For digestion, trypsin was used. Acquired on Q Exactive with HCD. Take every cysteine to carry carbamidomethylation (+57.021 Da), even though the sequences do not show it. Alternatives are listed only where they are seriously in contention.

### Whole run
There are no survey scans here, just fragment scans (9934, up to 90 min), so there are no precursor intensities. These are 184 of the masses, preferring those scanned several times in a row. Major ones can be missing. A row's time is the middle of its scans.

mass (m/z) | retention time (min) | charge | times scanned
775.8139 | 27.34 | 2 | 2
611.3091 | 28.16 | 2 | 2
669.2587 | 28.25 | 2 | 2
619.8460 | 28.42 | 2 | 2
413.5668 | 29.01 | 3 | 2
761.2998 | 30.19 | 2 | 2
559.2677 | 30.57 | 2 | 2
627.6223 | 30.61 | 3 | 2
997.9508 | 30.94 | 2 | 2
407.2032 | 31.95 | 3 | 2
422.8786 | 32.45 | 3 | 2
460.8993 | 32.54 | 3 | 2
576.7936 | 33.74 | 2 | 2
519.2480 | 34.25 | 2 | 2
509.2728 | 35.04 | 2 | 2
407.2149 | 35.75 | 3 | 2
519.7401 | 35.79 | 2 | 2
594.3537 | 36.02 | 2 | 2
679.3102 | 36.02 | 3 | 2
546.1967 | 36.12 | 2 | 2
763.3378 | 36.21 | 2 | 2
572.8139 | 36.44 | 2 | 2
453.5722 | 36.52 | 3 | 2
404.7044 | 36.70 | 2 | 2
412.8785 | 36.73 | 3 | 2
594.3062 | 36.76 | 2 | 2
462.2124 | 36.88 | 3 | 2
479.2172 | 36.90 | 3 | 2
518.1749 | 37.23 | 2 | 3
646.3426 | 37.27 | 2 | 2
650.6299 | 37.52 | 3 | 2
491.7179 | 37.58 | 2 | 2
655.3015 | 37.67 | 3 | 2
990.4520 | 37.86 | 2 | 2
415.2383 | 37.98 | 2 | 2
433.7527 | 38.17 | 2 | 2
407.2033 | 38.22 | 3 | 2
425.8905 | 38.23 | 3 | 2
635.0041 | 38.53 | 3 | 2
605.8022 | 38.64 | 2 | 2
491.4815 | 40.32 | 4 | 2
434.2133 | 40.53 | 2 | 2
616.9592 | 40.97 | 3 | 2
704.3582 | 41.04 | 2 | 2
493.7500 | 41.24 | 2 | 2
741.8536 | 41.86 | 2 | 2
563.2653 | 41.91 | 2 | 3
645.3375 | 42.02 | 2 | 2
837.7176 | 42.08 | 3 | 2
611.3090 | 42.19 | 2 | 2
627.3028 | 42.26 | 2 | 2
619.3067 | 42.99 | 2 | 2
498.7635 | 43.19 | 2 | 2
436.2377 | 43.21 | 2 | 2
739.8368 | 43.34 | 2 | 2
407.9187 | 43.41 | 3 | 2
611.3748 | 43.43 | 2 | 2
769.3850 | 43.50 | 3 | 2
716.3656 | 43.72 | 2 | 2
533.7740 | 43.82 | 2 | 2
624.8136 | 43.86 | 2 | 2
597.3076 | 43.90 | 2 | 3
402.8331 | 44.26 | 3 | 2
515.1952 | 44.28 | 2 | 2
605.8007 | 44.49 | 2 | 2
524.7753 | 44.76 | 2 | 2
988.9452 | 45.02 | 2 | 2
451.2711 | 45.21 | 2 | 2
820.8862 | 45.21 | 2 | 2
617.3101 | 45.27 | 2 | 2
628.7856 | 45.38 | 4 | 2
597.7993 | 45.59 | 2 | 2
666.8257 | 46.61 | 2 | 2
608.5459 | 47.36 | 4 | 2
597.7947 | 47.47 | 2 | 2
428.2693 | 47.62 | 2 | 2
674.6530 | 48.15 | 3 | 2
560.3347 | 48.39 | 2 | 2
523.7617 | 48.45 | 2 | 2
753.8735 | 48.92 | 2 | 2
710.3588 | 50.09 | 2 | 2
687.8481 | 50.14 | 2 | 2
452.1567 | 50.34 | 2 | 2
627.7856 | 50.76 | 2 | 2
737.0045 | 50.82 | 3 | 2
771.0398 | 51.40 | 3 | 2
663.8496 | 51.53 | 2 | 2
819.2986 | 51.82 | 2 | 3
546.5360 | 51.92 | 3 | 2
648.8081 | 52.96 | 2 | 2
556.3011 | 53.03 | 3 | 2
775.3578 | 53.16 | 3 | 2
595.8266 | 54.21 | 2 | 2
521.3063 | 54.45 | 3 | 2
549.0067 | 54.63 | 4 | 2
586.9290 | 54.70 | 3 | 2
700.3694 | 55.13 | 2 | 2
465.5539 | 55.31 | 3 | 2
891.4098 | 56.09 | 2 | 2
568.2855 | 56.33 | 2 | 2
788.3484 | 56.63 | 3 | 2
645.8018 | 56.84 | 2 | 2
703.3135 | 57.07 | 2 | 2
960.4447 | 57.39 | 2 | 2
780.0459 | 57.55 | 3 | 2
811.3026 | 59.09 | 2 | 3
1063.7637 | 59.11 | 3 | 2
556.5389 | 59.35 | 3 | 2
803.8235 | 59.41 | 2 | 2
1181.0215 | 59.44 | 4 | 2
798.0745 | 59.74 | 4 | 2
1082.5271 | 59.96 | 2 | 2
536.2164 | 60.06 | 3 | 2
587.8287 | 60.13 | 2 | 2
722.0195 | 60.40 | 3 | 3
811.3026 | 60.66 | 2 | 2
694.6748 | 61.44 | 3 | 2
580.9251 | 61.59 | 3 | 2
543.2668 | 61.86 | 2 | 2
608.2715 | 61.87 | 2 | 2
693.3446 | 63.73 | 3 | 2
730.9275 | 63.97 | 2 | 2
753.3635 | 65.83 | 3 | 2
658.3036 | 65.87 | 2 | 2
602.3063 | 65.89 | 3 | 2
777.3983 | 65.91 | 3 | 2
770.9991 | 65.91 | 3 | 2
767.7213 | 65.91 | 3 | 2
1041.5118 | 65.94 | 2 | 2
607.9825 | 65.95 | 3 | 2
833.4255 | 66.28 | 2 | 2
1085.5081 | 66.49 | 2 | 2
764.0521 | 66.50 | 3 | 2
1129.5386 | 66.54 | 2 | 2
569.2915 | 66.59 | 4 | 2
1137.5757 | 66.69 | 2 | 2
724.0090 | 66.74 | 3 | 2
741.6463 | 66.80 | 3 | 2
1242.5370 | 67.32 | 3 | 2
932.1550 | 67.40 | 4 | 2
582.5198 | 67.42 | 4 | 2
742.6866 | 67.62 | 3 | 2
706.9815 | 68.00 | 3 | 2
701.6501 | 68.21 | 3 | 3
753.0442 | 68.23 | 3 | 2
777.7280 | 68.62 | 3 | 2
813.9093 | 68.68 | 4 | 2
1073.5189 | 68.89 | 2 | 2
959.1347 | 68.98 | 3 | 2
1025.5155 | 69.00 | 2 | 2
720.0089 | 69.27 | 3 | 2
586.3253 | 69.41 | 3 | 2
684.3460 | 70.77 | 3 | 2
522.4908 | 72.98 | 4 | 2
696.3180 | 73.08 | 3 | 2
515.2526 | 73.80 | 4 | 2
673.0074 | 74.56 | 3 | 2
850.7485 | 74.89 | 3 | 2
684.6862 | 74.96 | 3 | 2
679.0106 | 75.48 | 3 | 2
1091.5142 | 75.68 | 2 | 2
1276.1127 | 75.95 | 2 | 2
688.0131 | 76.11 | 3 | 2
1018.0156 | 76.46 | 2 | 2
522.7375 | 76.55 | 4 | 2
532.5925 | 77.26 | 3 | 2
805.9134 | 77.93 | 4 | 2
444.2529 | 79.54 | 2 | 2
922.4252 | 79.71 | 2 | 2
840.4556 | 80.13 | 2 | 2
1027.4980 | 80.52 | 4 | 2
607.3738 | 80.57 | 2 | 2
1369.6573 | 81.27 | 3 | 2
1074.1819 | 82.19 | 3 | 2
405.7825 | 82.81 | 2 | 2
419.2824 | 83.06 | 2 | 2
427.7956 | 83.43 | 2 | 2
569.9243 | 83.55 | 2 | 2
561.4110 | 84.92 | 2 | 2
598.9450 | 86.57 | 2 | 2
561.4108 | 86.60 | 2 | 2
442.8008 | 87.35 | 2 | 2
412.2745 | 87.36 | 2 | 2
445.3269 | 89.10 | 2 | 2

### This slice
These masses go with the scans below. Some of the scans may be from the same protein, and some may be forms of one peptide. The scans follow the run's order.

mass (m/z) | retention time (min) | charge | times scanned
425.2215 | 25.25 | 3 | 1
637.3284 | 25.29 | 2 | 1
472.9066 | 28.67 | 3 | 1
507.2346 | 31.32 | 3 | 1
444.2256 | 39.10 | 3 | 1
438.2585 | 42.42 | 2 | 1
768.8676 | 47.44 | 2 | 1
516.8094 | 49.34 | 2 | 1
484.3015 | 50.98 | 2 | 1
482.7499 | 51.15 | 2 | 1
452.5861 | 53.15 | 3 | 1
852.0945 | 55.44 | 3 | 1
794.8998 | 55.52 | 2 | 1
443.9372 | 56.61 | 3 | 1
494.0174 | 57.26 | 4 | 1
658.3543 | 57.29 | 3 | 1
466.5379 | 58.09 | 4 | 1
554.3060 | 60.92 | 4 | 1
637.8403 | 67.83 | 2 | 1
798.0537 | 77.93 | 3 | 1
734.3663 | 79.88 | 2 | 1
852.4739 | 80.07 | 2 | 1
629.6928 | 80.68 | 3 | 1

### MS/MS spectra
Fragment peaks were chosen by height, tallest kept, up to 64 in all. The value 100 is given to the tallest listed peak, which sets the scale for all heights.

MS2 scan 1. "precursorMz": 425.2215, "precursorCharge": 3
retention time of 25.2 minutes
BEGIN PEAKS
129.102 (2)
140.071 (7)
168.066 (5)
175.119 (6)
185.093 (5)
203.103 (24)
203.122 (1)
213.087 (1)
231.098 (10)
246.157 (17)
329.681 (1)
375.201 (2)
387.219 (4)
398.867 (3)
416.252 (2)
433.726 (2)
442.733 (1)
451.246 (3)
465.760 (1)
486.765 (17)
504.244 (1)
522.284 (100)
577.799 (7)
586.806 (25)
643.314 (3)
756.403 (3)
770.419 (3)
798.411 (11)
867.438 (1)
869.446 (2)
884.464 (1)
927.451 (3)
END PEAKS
Proposed peptide: TEAAQIREEAR
Assignment confidence: 99%
Could also be: -
Ion assignments: 175.119 = y(1); 203.103 = a(2); 213.087 = b(2)-H2O; 231.098 = b(2); 246.157 = y(2); 375.201 = y(3); 387.219 = y(6)++; 442.733 = y(7)-NH3++; 451.246 = y(7)++; 486.765 = y(8)++; 504.244 = y(4); 522.284 = y(9)++; 577.799 = y(10)-H2O++; 586.806 = y(10)++; 643.314 = y(5)-NH3; 756.403 = y(6)-NH3; 770.419 = b(7); 884.464 = y(7)-NH3

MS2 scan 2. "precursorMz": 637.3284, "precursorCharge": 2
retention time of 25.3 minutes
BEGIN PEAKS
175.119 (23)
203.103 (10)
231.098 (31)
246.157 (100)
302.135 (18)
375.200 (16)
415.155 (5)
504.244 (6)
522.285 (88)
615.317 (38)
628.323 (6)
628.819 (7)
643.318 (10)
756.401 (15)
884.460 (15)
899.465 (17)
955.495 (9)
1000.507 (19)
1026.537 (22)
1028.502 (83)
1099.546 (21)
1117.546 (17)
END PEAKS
The same neutral mass as scan 1, in a different charge state and at about the same time. Shared peaks include scan 1's b(2), y(1), y(2), y(3), y(4) and y(9)++.
Proposed peptide: TEAAQIREEAR
Assignment confidence: 99%
Could also be: -
Ion assignments: 175.119 = y(1); 203.103 = a(2); 231.098 = b(2); 246.157 = y(2); 302.135 = b(3); 375.200 = y(3); 504.244 = y(4); 522.285 = y(9)++; 628.323 = p-H2O++; 628.819 = p-NH3++; 643.318 = y(5)-NH3; 756.401 = y(6)-NH3; 884.460 = y(7)-NH3; 899.465 = b(8); 955.495 = y(8)-NH3; 1000.507 = a(9); 1026.537 = y(9)-NH3; 1028.502 = b(9); 1099.546 = b(10)

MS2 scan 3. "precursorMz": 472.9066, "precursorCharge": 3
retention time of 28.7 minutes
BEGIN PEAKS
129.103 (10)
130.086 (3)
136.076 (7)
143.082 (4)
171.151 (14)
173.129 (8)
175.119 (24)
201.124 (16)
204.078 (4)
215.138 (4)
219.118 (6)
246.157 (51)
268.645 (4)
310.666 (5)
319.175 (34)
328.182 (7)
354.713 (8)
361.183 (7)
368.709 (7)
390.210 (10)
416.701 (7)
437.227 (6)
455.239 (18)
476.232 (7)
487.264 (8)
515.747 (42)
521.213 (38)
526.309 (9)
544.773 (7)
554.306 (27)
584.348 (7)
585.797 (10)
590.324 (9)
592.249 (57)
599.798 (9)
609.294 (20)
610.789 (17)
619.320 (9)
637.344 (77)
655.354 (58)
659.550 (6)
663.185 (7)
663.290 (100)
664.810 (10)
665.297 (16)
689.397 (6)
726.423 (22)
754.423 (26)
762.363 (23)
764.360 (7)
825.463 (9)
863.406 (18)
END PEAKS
Proposed peptide: RNPSVTVAACDAR
Assignment confidence: 99%
Could also be: -
Ion assignments: 143.082 = AA internal; 173.129 = VT-CO internal; 175.119 = y(1); 201.124 = VT internal; 219.118 = b(4)-H2O++; 246.157 = y(2); 319.175 = b(6)-H2O++; 328.182 = b(6)++; 361.183 = y(3); 368.709 = b(7)-H2O++; 437.227 = b(4)-H2O; 455.239 = b(4); 521.213 = y(4); 526.309 = a(5); 554.306 = b(5); 592.249 = y(5); 637.344 = b(6)-H2O; 655.354 = b(6); 663.290 = y(6); 754.423 = b(7); 762.363 = y(7); 825.463 = b(8); 863.406 = y(8)

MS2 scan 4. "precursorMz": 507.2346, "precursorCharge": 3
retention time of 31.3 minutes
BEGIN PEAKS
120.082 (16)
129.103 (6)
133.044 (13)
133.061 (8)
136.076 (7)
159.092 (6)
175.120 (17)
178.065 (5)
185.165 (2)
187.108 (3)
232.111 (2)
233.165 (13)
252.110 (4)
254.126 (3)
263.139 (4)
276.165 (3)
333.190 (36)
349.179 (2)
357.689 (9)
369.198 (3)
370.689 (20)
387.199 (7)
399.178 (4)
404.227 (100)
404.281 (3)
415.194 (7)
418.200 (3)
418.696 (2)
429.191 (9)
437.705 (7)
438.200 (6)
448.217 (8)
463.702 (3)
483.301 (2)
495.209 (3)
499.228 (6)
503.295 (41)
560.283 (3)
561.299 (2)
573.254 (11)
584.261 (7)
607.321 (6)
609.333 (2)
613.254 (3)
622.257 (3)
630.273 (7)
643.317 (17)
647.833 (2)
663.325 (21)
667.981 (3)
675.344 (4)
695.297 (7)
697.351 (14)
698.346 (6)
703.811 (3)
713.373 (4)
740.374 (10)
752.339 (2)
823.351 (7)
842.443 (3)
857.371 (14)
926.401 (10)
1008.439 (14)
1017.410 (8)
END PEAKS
Proposed peptide: LFNHGQCCVAGTR
Assignment confidence: 99%
Could also be: -
Ion assignments: 120.082 = F immonium; 133.044 = C(cam) immonium; 175.120 = y(1); 233.165 = a(2); 252.110 = NH internal; 276.165 = y(2); 333.190 = y(3); 349.179 = b(6)++; 387.199 = y(4)-NH3; 399.178 = FNH internal; 404.227 = y(4); 429.191 = b(7)++; 503.295 = y(5); 573.254 = y(10)++; 630.273 = y(11)++; 663.325 = y(6); 695.297 = y(12)-NH3++; 697.351 = b(6); 703.811 = y(12)++; 823.351 = y(7); 857.371 = b(7); 1008.439 = y(9); 1017.410 = b(8)

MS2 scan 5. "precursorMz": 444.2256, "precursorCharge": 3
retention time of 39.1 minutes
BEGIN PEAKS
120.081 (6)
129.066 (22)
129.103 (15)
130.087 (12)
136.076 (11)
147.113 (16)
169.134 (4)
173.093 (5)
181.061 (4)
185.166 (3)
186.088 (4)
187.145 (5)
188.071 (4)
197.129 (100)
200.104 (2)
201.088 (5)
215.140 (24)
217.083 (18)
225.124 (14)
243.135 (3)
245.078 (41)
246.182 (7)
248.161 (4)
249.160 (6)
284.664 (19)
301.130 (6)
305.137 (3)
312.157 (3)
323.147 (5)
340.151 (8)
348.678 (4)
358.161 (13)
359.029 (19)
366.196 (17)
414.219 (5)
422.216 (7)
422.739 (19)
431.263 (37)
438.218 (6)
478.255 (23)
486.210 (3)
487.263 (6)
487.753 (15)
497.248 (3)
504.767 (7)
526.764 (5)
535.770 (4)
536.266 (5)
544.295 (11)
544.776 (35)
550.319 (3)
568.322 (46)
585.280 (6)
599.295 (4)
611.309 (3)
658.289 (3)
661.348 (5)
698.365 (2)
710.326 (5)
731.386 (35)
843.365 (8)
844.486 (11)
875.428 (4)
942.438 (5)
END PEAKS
Proposed peptide: EIDELYHGQVK
Assignment confidence: 99%
Could also be: -
Ion assignments: 129.103 = y(1)-H2O; 130.087 = y(1)-NH3; 136.076 = Y immonium; 147.113 = y(1); 186.088 = GQ internal; 215.140 = a(2); 217.083 = DE-CO internal; 225.124 = b(2)-H2O; 243.135 = b(2); 245.078 = DE internal; 246.182 = y(2); 284.664 = y(5)++; 301.130 = YH internal; 323.147 = HGQ internal; 340.151 = b(3)-H2O; 358.161 = b(3); 366.196 = y(6)++; 422.216 = HGQV internal; 422.739 = y(7)++; 431.263 = y(4); 478.255 = y(8)-H2O++; 486.210 = YHGQ internal; 487.263 = y(8)++; 535.770 = y(9)-H2O++; 536.266 = y(9)-NH3++; 544.776 = y(9)++; 568.322 = y(5); 731.386 = y(6)

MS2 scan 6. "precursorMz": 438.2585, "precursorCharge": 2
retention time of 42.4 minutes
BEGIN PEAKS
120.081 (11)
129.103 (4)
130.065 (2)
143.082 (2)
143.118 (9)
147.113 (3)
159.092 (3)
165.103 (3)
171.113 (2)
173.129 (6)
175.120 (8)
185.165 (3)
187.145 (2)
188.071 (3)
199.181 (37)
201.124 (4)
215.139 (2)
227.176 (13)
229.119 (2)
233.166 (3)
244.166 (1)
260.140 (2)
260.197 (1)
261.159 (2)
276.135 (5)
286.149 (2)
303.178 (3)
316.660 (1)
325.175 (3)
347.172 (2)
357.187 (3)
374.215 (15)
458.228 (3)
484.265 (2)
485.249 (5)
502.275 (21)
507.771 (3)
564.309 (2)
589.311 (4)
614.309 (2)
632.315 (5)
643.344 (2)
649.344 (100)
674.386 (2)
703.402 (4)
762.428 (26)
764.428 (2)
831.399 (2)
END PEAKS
Proposed peptide: ILFQAQR
Assignment confidence: 99%
Could also be: -
Ion assignments: 120.081 = F immonium; 175.120 = y(1); 199.181 = a(2); 227.176 = b(2); 233.166 = LF-CO internal; 261.159 = LF internal; 276.135 = FQ internal; 286.149 = y(2)-NH3; 303.178 = y(2); 316.660 = y(5)-NH3++; 325.175 = y(5)++; 347.172 = FQA internal; 357.187 = y(3)-NH3; 374.215 = y(3); 484.265 = y(4)-H2O; 485.249 = y(4)-NH3; 502.275 = y(4); 632.315 = y(5)-NH3; 649.344 = y(5); 762.428 = y(6)

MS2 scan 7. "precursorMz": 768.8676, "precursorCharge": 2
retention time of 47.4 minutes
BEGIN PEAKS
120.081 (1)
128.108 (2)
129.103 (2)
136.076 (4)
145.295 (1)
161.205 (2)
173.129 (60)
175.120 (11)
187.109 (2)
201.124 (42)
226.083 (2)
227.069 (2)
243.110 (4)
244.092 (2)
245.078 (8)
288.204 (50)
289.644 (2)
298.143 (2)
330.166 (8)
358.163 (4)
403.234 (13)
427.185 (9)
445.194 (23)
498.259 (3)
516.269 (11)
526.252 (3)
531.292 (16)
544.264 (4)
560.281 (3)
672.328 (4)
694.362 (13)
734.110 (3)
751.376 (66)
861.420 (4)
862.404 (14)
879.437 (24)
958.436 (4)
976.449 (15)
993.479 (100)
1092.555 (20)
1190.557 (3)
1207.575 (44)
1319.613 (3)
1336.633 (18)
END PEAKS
Proposed peptide: SLEDVNQGYQDLR
Assignment confidence: 99%
Could also be: -
Ion assignments: 136.076 = Y immonium; 173.129 = a(2); 175.120 = y(1); 201.124 = b(2); 227.069 = ED-H2O internal; 243.110 = NQ internal; 244.092 = QD internal; 245.078 = ED internal; 288.204 = y(2); 330.166 = b(3); 358.163 = LED internal; 403.234 = y(3); 427.185 = b(4)-H2O; 445.194 = b(4); 516.269 = a(5); 526.252 = b(5)-H2O; 531.292 = y(4); 544.264 = b(5); 694.362 = y(5); 751.376 = y(6); 861.420 = y(7)-H2O; 862.404 = y(7)-NH3; 879.437 = y(7); 976.449 = y(8)-NH3; 993.479 = y(8); 1092.555 = y(9); 1190.557 = y(10)-NH3; 1207.575 = y(10)

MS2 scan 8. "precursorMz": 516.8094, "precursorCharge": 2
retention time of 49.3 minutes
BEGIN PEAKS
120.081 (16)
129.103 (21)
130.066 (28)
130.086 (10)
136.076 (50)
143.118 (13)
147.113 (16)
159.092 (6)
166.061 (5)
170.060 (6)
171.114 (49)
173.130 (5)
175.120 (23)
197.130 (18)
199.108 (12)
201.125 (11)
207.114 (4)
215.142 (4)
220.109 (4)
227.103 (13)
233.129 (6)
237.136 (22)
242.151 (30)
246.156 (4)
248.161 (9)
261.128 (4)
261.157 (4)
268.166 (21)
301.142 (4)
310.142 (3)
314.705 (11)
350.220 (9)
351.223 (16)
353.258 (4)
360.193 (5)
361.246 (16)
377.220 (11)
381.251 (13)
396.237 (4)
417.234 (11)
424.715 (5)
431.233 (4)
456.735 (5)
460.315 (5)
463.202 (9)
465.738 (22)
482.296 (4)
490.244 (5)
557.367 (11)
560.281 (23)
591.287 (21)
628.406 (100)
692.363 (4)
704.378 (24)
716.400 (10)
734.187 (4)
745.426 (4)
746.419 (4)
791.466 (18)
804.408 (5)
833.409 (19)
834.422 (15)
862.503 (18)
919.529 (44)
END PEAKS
Proposed peptide: LGAYPAVLTK
Assignment confidence: 99%
Could also be: -
Ion assignments: 129.103 = y(1)-H2O; 130.086 = y(1)-NH3; 136.076 = Y immonium; 143.118 = a(2); 147.113 = y(1); 171.114 = b(2); 197.130 = LT-H2O internal; 215.142 = LT internal; 242.151 = b(3); 248.161 = y(2); 268.166 = PAV internal; 314.705 = y(6)++; 361.246 = y(3); 381.251 = PAVL internal; 396.237 = y(7)++; 431.233 = YPAV internal; 460.315 = y(4); 482.296 = PAVLT internal; 628.406 = y(6); 791.466 = y(7); 862.503 = y(8); 919.529 = y(9)

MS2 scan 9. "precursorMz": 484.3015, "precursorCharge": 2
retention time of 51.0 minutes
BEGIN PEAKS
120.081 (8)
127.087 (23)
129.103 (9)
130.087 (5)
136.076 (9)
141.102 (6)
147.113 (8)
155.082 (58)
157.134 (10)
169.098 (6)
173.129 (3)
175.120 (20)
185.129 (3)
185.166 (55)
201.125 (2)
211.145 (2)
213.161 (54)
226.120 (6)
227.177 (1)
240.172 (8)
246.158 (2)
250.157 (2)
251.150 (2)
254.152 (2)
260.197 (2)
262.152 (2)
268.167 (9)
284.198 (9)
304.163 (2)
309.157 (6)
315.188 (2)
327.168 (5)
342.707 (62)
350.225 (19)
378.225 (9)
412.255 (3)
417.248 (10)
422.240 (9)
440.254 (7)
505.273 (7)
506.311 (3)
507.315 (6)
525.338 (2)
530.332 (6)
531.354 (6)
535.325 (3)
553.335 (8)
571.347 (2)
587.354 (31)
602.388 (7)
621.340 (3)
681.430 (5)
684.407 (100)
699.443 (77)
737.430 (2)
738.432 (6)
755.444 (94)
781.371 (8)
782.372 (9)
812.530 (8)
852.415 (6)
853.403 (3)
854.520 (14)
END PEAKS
Proposed peptide: IVAPGILER
Assignment confidence: 99%
Could also be: -
Ion assignments: 127.087 = PG-CO internal; 141.102 = AP-CO internal; 155.082 = PG internal; 169.098 = AP internal; 175.120 = y(1); 185.166 = a(2); 213.161 = b(2); 226.120 = APG internal; 227.177 = IL internal; 268.167 = VAP internal; 284.198 = b(3); 304.163 = y(2); 342.707 = y(6)++; 378.225 = y(7)++; 417.248 = y(3); 530.332 = y(4); 587.354 = y(5); 684.407 = y(6); 737.430 = y(7)-H2O; 755.444 = y(7); 854.520 = y(8)

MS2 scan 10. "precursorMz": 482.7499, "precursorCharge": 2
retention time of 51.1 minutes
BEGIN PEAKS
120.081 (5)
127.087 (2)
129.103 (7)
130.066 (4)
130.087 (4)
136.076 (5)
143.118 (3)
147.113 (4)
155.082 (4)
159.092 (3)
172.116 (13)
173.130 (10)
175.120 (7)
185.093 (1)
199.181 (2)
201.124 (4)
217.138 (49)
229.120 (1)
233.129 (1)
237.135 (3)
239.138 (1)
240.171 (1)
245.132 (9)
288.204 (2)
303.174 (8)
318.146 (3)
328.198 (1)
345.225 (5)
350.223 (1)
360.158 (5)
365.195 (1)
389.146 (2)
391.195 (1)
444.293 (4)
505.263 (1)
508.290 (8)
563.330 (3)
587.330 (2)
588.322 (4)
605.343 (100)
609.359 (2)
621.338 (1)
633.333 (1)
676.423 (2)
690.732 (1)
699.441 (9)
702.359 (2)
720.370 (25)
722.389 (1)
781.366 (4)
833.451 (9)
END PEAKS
Proposed peptide: MLDPYGIR
Assignment confidence: 99%
Could also be: -
Ion assignments: 136.076 = Y immonium; 175.120 = y(1); 201.124 = LD-CO internal; 217.138 = a(2); 229.120 = LD internal; 245.132 = b(2); 288.204 = y(2); 303.174 = y(5)++; 318.146 = PYG internal; 328.198 = y(3)-NH3; 345.225 = y(3); 360.158 = b(3); 508.290 = y(4); 605.343 = y(5); 702.359 = y(6)-H2O; 720.370 = y(6); 833.451 = y(7)

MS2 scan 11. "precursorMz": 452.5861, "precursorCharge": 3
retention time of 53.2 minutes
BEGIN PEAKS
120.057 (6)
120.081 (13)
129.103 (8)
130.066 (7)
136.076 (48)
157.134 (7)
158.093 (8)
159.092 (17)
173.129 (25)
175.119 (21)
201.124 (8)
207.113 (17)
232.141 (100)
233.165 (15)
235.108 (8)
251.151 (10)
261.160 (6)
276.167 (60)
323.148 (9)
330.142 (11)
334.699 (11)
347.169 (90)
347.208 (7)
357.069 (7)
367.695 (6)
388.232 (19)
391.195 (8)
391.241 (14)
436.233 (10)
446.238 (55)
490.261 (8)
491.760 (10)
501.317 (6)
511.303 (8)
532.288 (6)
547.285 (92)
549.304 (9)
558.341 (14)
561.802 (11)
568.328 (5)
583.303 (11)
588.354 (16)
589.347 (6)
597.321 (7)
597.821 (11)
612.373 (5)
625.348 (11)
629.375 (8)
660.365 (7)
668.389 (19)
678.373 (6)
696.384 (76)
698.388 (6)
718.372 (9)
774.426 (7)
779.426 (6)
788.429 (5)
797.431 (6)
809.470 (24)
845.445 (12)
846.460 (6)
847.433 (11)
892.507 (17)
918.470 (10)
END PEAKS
Proposed peptide: LFLHGGAITVN[Deamidated]GR
Assignment confidence: 99%
Could also be: -
Ion assignments: 120.081 = F immonium; 158.093 = y(1)-NH3; 173.129 = TV-CO internal; 175.119 = y(1); 201.124 = TV internal; 232.141 = y(2); 233.165 = a(2); 251.151 = LH internal; 261.160 = b(2); 323.148 = HGGA internal; 330.142 = y(3)-NH3; 347.169 = y(3); 446.238 = y(4); 491.760 = y(10)++; 511.303 = b(4); 547.285 = y(5); 568.328 = b(5); 625.348 = b(6); 660.365 = y(6); 668.389 = a(7); 678.373 = b(7)-H2O; 696.384 = b(7); 788.429 = y(8); 809.470 = b(8); 845.445 = y(9); 892.507 = b(9)-H2O

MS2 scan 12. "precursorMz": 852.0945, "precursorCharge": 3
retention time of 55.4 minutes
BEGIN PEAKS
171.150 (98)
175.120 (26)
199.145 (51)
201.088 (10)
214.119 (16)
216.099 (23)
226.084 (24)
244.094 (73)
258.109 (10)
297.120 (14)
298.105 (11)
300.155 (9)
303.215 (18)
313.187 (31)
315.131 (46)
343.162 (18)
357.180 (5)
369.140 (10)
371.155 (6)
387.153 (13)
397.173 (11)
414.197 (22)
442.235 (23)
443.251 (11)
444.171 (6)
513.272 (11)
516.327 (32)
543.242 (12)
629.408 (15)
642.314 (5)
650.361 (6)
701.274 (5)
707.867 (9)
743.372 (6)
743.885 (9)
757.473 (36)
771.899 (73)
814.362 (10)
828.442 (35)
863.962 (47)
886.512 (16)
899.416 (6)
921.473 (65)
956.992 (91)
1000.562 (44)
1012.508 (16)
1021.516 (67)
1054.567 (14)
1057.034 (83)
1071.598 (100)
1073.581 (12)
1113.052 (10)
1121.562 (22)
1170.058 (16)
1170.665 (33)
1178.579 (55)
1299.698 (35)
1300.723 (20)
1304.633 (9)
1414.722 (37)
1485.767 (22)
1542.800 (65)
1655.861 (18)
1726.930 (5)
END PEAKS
Proposed peptide: VVNEAEADALGADEVANEQINVKR
Assignment confidence: 99%
Could also be: -
Ion assignments: 171.150 = a(2); 175.120 = y(1); 199.145 = b(2); 201.088 = EA internal; 214.119 = VN internal; 216.099 = NE-CO internal; 226.084 = NE-H2O internal; 244.094 = NE internal; 258.109 = EQ internal; 297.120 = NEA-H2O internal; 300.155 = DAL internal; 303.215 = y(2); 313.187 = b(3); 315.131 = NEA internal; 343.162 = VNE internal; 357.180 = DALG internal; 387.153 = AEAD internal; 414.197 = VNEA internal; 442.235 = b(4); 444.171 = NEAE internal; 513.272 = b(5); 516.327 = y(4); 629.408 = y(5); 642.314 = b(6); 650.361 = y(11)++; 707.867 = y(12)++; 757.473 = y(6); 771.899 = y(14)++; 828.442 = y(15)++; 863.962 = y(16)++; 886.512 = y(7); 899.416 = b(9); 921.473 = y(17)++; 956.992 = y(18)++; 1000.562 = y(8); 1012.508 = b(10); 1021.516 = y(19)++; 1054.567 = y(9)-NH3; 1057.034 = y(20)++; 1071.598 = y(9); 1113.052 = y(21)-NH3++; 1121.562 = y(21)++; 1170.058 = y(22)-NH3++; 1170.665 = y(10); 1178.579 = y(22)++; 1299.698 = y(11); 1414.722 = y(12); 1485.767 = y(13); 1542.800 = y(14); 1655.861 = y(15); 1726.930 = y(16)

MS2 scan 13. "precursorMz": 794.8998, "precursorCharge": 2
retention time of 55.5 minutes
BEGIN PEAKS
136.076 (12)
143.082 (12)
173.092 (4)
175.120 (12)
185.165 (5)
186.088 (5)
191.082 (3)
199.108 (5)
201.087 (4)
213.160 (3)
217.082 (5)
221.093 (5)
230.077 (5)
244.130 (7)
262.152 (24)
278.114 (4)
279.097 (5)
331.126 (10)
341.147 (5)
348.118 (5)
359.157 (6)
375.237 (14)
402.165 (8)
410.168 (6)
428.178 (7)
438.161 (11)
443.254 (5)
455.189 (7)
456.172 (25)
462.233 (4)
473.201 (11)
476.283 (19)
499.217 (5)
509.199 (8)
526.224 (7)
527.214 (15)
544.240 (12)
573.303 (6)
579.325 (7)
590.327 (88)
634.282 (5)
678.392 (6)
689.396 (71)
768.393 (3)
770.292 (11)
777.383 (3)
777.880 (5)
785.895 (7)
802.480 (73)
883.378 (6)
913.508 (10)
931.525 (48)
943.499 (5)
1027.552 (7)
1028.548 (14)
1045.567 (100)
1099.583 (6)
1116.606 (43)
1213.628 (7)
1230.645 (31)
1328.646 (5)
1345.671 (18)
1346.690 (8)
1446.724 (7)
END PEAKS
Proposed peptide: AATDNANELVNTLSR
Assignment confidence: 99%
Could also be: -
Ion assignments: 143.082 = b(2); 173.092 = AT internal; 175.120 = y(1); 185.165 = LV-CO internal; 186.088 = NA internal; 213.160 = LV internal; 217.082 = TD internal; 230.077 = DN internal; 244.130 = b(3); 262.152 = y(2); 331.126 = TDN internal; 341.147 = b(4)-H2O; 359.157 = b(4); 375.237 = y(3); 402.165 = ATDN internal; 455.189 = b(5)-H2O; 456.172 = b(5)-NH3; 473.201 = b(5); 476.283 = y(4); 526.224 = b(6)-H2O; 527.214 = b(6)-NH3; 544.240 = b(6); 573.303 = y(5)-NH3; 590.327 = y(5); 689.396 = y(6); 770.292 = b(8)-NH3; 785.895 = p-H2O++; 802.480 = y(7); 883.378 = b(9)-NH3; 913.508 = y(8)-H2O; 931.525 = y(8); 1027.552 = y(9)-H2O; 1028.548 = y(9)-NH3; 1045.567 = y(9); 1099.583 = y(10)-NH3; 1116.606 = y(10); 1213.628 = y(11)-NH3; 1230.645 = y(11); 1328.646 = y(12)-NH3; 1345.671 = y(12); 1446.724 = y(13)

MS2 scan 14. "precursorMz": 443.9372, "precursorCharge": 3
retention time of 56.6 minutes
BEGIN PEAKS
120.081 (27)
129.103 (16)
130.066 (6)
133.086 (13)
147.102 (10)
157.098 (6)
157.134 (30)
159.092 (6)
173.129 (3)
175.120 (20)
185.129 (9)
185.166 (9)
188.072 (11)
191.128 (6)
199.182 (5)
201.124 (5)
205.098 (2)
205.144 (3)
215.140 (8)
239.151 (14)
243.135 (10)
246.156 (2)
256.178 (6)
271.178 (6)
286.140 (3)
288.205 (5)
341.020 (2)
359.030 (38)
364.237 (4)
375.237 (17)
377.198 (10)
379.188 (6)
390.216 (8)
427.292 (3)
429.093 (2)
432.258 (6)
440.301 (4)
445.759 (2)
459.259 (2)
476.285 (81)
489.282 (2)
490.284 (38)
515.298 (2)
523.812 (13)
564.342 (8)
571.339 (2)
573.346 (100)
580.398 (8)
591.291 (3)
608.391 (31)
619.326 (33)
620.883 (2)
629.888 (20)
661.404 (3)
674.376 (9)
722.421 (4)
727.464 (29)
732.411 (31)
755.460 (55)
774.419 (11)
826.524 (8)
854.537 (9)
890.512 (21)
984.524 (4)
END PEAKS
Proposed peptide: ALVRPAFVTSLR
Assignment confidence: 99%
Could also be: -
Ion assignments: 120.081 = F immonium; 157.134 = a(2); 173.129 = VT-CO internal; 175.120 = y(1); 185.129 = b(2); 201.124 = VT internal; 256.178 = VR internal; 271.178 = y(2)-NH3; 288.205 = y(2); 375.237 = y(3); 440.301 = b(4); 445.759 = y(8)++; 459.259 = y(4)-NH3; 476.285 = y(4); 515.298 = y(9)-NH3++; 523.812 = y(9)++; 564.342 = y(10)-H2O++; 573.346 = y(10)++; 580.398 = a(6); 608.391 = b(6); 620.883 = y(11)-H2O++; 629.888 = y(11)++; 722.421 = y(6); 727.464 = a(7); 755.460 = b(7); 854.537 = b(8); 890.512 = y(8)

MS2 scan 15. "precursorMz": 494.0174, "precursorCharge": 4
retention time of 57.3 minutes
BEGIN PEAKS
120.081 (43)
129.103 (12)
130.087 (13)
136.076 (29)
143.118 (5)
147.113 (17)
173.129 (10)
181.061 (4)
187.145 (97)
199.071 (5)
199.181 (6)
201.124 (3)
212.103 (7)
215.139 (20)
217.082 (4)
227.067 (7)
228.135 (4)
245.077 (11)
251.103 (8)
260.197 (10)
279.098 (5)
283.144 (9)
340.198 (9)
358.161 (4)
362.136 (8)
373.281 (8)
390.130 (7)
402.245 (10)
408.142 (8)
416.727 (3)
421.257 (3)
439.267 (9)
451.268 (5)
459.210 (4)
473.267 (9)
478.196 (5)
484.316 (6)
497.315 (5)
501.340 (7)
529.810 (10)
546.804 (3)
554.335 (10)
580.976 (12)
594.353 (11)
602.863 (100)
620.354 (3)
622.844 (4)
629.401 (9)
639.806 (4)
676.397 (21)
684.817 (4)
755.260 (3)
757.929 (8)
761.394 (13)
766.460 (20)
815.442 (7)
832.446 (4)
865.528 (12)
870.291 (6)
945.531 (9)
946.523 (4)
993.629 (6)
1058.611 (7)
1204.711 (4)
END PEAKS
Proposed peptide: TLEDYFPNKVHQQLIK
Assignment confidence: 99%
Could also be: -
Ion assignments: 120.081 = F immonium; 129.103 = y(1)-H2O; 130.087 = y(1)-NH3; 136.076 = Y immonium; 147.113 = y(1); 187.145 = y(3)++; 212.103 = PN internal; 215.139 = b(2); 217.082 = ED-CO internal; 227.067 = ED-H2O internal; 245.077 = ED internal; 251.103 = DY-CO internal; 260.197 = y(2); 279.098 = DY internal; 340.198 = PNK internal; 358.161 = LED internal; 373.281 = y(3); 390.130 = EDY-H2O internal; 402.245 = y(10)+++; 408.142 = EDY internal; 439.267 = PNKV internal; 451.268 = y(11)+++; 459.210 = b(4); 484.316 = y(4)-NH3; 497.315 = y(8)++; 501.340 = y(4); 554.335 = y(9)++; 594.353 = y(10)-NH3++; 602.863 = y(10)++; 629.401 = y(5); 676.397 = y(11)++; 757.929 = y(12)++; 766.460 = y(6); 815.442 = y(13)++; 865.528 = y(7); 993.629 = y(8); 1204.711 = y(10)

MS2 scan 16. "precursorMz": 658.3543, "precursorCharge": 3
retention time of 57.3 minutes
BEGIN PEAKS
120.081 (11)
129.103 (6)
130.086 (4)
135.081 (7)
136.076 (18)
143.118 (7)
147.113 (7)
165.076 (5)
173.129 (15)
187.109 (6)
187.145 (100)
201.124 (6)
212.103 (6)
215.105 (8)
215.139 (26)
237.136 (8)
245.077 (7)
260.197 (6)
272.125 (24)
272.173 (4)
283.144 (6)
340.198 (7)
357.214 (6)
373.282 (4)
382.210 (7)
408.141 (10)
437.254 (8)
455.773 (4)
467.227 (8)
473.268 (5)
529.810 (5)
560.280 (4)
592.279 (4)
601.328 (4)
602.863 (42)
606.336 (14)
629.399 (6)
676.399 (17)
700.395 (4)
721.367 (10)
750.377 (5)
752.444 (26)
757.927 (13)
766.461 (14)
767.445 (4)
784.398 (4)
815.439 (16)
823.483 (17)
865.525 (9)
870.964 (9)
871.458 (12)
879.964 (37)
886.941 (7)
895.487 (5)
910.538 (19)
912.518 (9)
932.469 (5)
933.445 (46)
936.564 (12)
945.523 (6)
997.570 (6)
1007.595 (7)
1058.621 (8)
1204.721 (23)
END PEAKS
The same neutral mass as scan 15, in a different charge state and at about the same time. Recurring here: that scan's y(5), y(6), y(7), y(10), y(10)++, y(11)++, y(12)++ and y(13)++.
Proposed peptide: TLEDYFPNKVHQQLIK
Assignment confidence: 99%
Could also be: -
Ion assignments: 120.081 = F immonium; 129.103 = y(1)-H2O; 130.086 = y(1)-NH3; 136.076 = Y immonium; 147.113 = y(1); 187.145 = y(3)++; 212.103 = PN internal; 215.139 = b(2); 237.136 = VH internal; 245.077 = ED internal; 260.197 = y(2); 340.198 = PNK internal; 373.282 = y(3); 408.141 = EDY internal; 602.863 = y(10)++; 629.399 = y(5); 676.399 = y(11)++; 757.927 = y(12)++; 766.461 = y(6); 815.439 = y(13)++; 865.525 = y(7); 870.964 = y(14)-H2O++; 871.458 = y(14)-NH3++; 879.964 = y(14)++; 1204.721 = y(10)

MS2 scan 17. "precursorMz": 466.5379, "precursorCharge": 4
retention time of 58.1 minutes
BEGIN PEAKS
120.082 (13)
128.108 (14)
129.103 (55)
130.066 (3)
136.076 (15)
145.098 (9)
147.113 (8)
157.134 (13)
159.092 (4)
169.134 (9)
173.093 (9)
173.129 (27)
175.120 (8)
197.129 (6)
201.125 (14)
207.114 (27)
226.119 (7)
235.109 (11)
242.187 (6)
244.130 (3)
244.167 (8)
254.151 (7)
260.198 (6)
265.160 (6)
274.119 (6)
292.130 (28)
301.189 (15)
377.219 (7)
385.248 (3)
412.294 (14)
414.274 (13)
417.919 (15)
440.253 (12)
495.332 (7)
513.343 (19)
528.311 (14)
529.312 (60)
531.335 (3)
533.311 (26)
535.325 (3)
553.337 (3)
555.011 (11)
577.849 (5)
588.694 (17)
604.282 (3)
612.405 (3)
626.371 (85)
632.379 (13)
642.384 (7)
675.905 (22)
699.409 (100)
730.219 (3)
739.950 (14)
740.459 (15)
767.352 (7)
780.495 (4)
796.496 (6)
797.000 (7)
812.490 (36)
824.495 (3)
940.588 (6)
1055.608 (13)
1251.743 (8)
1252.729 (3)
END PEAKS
Proposed peptide: VTAIKVPVDKIGEVIGPK
Assignment confidence: 99%
Could also be: -
Ion assignments: 129.103 = y(1)-H2O; 145.098 = TA-CO internal; 147.113 = y(1); 169.134 = VP-CO internal; 173.093 = TA internal; 173.129 = a(2); 197.129 = VP internal; 201.125 = b(2); 242.187 = IK internal; 244.130 = DK internal; 244.167 = y(2); 254.151 = b(3)-H2O; 301.189 = y(3); 385.248 = b(4); 412.294 = AIKV internal; 414.274 = y(4); 417.919 = y(12)+++; 440.253 = PVDK internal; 495.332 = b(5)-H2O; 513.343 = b(5); 528.311 = y(10)++; 531.335 = y(15)+++; 553.337 = PVDKI internal; 555.011 = y(16)+++; 577.849 = y(11)++; 588.694 = y(17)+++; 612.405 = b(6); 626.371 = y(12)++; 642.384 = y(6); 675.905 = b(13)++; 699.409 = y(7); 739.950 = y(14)++; 740.459 = y(14)++ 13C; 796.496 = y(15)++; 797.000 = y(15)++ 13C; 812.490 = y(8); 940.588 = y(9); 1055.608 = y(10); 1251.743 = y(12)

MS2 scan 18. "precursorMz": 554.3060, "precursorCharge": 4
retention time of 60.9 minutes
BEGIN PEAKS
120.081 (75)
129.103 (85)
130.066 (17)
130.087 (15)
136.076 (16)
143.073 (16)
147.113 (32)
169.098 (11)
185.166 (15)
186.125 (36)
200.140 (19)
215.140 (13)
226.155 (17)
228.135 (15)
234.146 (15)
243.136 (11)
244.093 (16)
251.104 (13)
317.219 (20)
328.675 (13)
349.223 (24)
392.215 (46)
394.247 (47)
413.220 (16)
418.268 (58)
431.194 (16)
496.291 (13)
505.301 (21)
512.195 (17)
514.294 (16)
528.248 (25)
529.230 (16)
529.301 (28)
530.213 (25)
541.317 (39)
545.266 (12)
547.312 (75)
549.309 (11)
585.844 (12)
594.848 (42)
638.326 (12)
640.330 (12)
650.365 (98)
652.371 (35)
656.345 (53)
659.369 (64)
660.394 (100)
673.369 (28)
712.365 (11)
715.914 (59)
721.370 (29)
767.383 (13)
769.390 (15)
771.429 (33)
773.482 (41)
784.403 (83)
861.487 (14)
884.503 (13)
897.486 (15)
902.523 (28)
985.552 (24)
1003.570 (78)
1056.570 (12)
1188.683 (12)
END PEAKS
Proposed peptide: KPPAFDQLEGKTEILETGIK
Assignment confidence: 99%
Could also be: -
Ion assignments: 120.081 = F immonium; 129.103 = y(1)-H2O; 130.087 = y(1)-NH3; 147.113 = y(1); 169.098 = PA internal; 186.125 = GK internal; 215.140 = LE-CO internal; 226.155 = b(2); 243.136 = LE internal; 244.093 = DQ internal; 317.219 = y(3); 328.675 = b(6)++; 394.247 = b(4); 413.220 = PPAF internal; 418.268 = y(4); 431.194 = PAFD internal; 528.248 = PPAFD internal; 529.301 = y(5)-H2O; 541.317 = b(5); 547.312 = y(5); 585.844 = y(11)-H2O++; 594.848 = y(11)++; 638.326 = b(6)-H2O; 650.365 = y(12)-H2O++; 656.345 = b(6); 659.369 = y(12)++; 660.394 = y(6); 712.365 = b(13)-H2O++; 715.914 = y(13)++; 721.370 = b(13)++; 767.383 = b(7)-NH3; 771.429 = y(14)-NH3++; 773.482 = y(7); 784.403 = b(7); 884.503 = y(8)-H2O; 897.486 = b(8); 902.523 = y(8); 985.552 = y(9)-H2O; 1003.570 = y(9); 1188.683 = y(11)

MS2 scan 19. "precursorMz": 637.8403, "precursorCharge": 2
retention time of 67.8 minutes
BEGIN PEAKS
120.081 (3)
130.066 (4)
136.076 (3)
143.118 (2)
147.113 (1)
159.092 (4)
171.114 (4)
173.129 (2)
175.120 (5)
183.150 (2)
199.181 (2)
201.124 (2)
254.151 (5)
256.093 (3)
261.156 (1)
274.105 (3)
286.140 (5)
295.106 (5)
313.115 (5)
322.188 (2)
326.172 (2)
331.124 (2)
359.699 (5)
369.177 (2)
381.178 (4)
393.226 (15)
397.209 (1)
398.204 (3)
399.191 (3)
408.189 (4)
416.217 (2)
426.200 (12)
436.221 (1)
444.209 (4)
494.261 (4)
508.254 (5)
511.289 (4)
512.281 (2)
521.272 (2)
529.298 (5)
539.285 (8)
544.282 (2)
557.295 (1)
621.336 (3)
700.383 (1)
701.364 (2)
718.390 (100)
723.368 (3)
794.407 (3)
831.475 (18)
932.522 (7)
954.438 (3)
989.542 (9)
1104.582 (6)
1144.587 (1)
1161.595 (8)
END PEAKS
Proposed peptide: LGDGTLPLDAFR
Assignment confidence: 99%
Could also be: -
Ion assignments: 120.081 = F immonium; 143.118 = a(2); 171.114 = b(2); 175.120 = y(1); 256.093 = DGT-H2O internal; 274.105 = DGT internal; 286.140 = b(3); 322.188 = y(2); 326.172 = PLD internal; 331.124 = GDGT internal; 359.699 = y(6)++; 393.226 = y(3); 397.209 = PLDA internal; 416.217 = a(5); 426.200 = b(5)-H2O; 444.209 = b(5); 508.254 = y(4); 529.298 = a(6); 539.285 = b(6)-H2O; 544.282 = y(10)-NH3++; 557.295 = b(6); 621.336 = y(5); 700.383 = y(6)-H2O; 701.364 = y(6)-NH3; 718.390 = y(6); 831.475 = y(7); 932.522 = y(8); 989.542 = y(9); 1104.582 = y(10); 1161.595 = y(11)

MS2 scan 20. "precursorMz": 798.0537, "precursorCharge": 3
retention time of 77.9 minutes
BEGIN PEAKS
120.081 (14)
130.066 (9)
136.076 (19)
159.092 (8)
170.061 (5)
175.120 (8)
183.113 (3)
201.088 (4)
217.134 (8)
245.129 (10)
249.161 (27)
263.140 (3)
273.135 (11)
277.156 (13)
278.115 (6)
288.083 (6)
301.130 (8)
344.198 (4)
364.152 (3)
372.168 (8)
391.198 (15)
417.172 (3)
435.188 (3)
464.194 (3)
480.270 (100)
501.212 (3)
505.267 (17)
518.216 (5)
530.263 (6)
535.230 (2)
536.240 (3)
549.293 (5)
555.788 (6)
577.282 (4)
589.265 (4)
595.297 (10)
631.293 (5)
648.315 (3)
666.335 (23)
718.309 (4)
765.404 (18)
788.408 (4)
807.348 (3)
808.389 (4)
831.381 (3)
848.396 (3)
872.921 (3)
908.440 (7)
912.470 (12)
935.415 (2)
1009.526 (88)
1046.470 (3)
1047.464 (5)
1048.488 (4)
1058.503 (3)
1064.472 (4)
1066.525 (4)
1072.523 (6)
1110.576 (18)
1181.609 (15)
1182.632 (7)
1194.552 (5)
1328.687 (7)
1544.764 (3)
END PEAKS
Proposed peptide: LYNWAEASEFATPFVADPAHR
Assignment confidence: 99%
Could also be: -
Ion assignments: 120.081 = F immonium; 136.076 = Y immonium; 159.092 = W immonium; 175.120 = y(1); 201.088 = AE internal; 217.134 = PF-CO internal; 245.129 = PF internal; 249.161 = a(2); 273.135 = NW-CO internal; 277.156 = b(2); 278.115 = YN internal; 301.130 = NW internal; 344.198 = PFV internal; 364.152 = SEF internal; 372.168 = NWA internal; 391.198 = b(3); 435.188 = ASEF internal; 464.194 = YNW internal; 480.270 = y(4); 501.212 = NWAE internal; 505.267 = y(9)++; 530.263 = PFVAD internal; 535.230 = YNWA internal; 555.788 = y(10)++; 577.282 = b(4); 595.297 = y(5); 631.293 = b(5)-NH3; 648.315 = b(5); 666.335 = y(6); 765.404 = y(7); 848.396 = b(7); 872.921 = y(16)++; 908.440 = y(17)++; 912.470 = y(8); 1009.526 = y(9); 1046.470 = b(9)-H2O; 1058.503 = y(19)++; 1064.472 = b(9); 1110.576 = y(10); 1181.609 = y(11); 1328.687 = y(12); 1544.764 = y(14)

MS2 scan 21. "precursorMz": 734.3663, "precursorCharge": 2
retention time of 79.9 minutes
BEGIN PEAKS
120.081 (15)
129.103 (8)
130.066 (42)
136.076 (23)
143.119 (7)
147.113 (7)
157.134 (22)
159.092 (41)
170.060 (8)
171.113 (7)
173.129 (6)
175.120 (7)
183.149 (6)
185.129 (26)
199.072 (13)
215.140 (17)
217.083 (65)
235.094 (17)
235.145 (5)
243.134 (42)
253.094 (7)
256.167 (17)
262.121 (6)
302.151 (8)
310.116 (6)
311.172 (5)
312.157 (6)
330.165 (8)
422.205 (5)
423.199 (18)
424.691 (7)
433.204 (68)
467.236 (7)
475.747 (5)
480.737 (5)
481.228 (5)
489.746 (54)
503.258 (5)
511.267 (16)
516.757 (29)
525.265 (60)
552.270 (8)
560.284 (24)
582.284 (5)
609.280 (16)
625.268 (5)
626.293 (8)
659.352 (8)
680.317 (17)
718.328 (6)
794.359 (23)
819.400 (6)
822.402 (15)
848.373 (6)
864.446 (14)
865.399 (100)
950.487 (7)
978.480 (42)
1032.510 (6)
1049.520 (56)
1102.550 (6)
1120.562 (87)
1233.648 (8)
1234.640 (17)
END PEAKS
Proposed peptide: DHGLWANALAALES
Assignment confidence: 99%
Could also be: -
Ion assignments: 143.119 = GL-CO internal; 157.134 = AL-CO internal; 159.092 = W immonium; 171.113 = GL internal; 185.129 = AL internal; 215.140 = LE-CO internal; 217.083 = y(2)-H2O; 235.094 = y(2); 243.134 = LE internal; 253.094 = b(2); 256.167 = ALA internal; 310.116 = b(3); 330.165 = y(3)-H2O; 423.199 = b(4); 424.691 = b(8)-NH3++; 433.204 = b(8)++; 480.737 = b(9)-H2O++; 481.228 = b(9)-NH3++; 489.746 = b(9)++; 525.265 = b(10)++; 552.270 = b(11)-NH3++; 609.280 = b(5); 680.317 = b(6); 794.359 = b(7); 848.373 = b(8)-NH3; 865.399 = b(8); 950.487 = a(9); 978.480 = b(9); 1049.520 = b(10); 1102.550 = b(11)-H2O; 1120.562 = b(11); 1233.648 = b(12)

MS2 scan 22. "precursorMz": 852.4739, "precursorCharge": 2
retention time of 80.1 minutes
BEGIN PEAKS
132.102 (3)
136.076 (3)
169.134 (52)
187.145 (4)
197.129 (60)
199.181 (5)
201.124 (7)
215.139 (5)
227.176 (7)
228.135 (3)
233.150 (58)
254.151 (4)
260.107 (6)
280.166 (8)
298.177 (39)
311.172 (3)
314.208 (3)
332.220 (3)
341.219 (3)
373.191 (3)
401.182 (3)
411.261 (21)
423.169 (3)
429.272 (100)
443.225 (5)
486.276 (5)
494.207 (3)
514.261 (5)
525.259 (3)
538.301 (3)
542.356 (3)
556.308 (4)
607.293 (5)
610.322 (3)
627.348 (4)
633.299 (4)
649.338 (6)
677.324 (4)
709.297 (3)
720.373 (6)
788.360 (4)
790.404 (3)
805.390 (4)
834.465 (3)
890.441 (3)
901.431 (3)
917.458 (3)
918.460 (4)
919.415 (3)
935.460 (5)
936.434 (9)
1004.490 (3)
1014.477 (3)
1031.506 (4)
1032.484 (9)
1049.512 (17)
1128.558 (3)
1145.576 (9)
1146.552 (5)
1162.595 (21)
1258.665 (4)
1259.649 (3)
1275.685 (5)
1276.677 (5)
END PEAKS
Proposed peptide: LIMQYASQNLIPVTL
Assignment confidence: 99%
Could also be: -
Ion assignments: 132.102 = y(1); 136.076 = Y immonium; 169.134 = PV-CO internal; 197.129 = PV internal; 199.181 = a(2); 201.124 = VT internal; 215.139 = y(2)-H2O; 227.176 = b(2); 228.135 = NL internal; 233.150 = y(2); 260.107 = MQ internal; 280.166 = PVT-H2O internal; 298.177 = PVT internal; 314.208 = y(3)-H2O; 332.220 = y(3); 341.219 = NLI internal; 373.191 = IMQ internal; 401.182 = ASQN internal; 411.261 = y(4)-H2O; 423.169 = MQY internal; 429.272 = y(4); 443.225 = SQNL internal; 486.276 = b(4); 494.207 = MQYA internal; 542.356 = y(5); 649.338 = b(5); 720.373 = b(6); 917.458 = b(8)-H2O; 935.460 = b(8); 1031.506 = b(9)-H2O; 1032.484 = b(9)-NH3; 1049.512 = b(9); 1145.576 = b(10)-NH3; 1162.595 = b(10); 1275.685 = b(11)

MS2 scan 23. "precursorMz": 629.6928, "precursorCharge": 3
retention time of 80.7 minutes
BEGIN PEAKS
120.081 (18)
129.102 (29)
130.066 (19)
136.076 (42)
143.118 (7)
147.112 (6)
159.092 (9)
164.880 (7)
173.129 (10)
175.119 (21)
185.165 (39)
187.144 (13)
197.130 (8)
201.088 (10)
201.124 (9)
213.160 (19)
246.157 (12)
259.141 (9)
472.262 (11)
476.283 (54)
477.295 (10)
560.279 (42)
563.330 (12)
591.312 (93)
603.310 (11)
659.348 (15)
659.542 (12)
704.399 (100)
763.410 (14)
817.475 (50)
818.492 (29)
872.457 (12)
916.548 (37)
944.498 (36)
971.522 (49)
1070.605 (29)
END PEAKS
Proposed peptide: LVEMGKDVVVLLDSITR
Assignment confidence: 99%
Could also be: -
Ion assignments: 173.129 = SI-CO internal; 175.119 = y(1); 185.165 = a(2); 201.124 = SI internal; 213.160 = b(2); 259.141 = y(2)-NH3; 476.283 = y(4); 591.312 = y(5); 704.399 = y(6); 817.475 = y(7); 872.457 = b(8); 916.548 = y(8); 971.522 = b(9)

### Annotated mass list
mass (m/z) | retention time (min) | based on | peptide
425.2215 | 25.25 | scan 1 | TEAAQIREEAR
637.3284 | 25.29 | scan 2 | TEAAQIREEAR
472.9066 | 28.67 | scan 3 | RNPSVTVAACDAR
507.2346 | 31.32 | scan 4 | LFNHGQCCVAGTR
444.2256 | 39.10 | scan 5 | EIDELYHGQVK
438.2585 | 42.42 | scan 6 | ILFQAQR
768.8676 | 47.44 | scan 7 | SLEDVNQGYQDLR
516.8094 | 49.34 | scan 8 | LGAYPAVLTK
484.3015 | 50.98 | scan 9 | IVAPGILER
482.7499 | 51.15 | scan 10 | MLDPYGIR
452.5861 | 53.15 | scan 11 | LFLHGGAITVN[Deamidated]GR
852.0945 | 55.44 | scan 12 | VVNEAEADALGADEVANEQINVKR
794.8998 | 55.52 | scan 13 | AATDNANELVNTLSR
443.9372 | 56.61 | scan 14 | ALVRPAFVTSLR
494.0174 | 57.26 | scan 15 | TLEDYFPNKVHQQLIK
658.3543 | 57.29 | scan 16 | TLEDYFPNKVHQQLIK
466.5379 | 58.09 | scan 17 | VTAIKVPVDKIGEVIGPK
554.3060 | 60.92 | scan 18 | KPPAFDQLEGKTEILETGIK
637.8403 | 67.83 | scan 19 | LGDGTLPLDAFR
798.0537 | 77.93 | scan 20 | LYNWAEASEFATPFVADPAHR
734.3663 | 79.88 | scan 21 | DHGLWANALAALES
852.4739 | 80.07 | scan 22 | LIMQYASQNLIPVTL
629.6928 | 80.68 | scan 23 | LVEMGKDVVVLLDSITR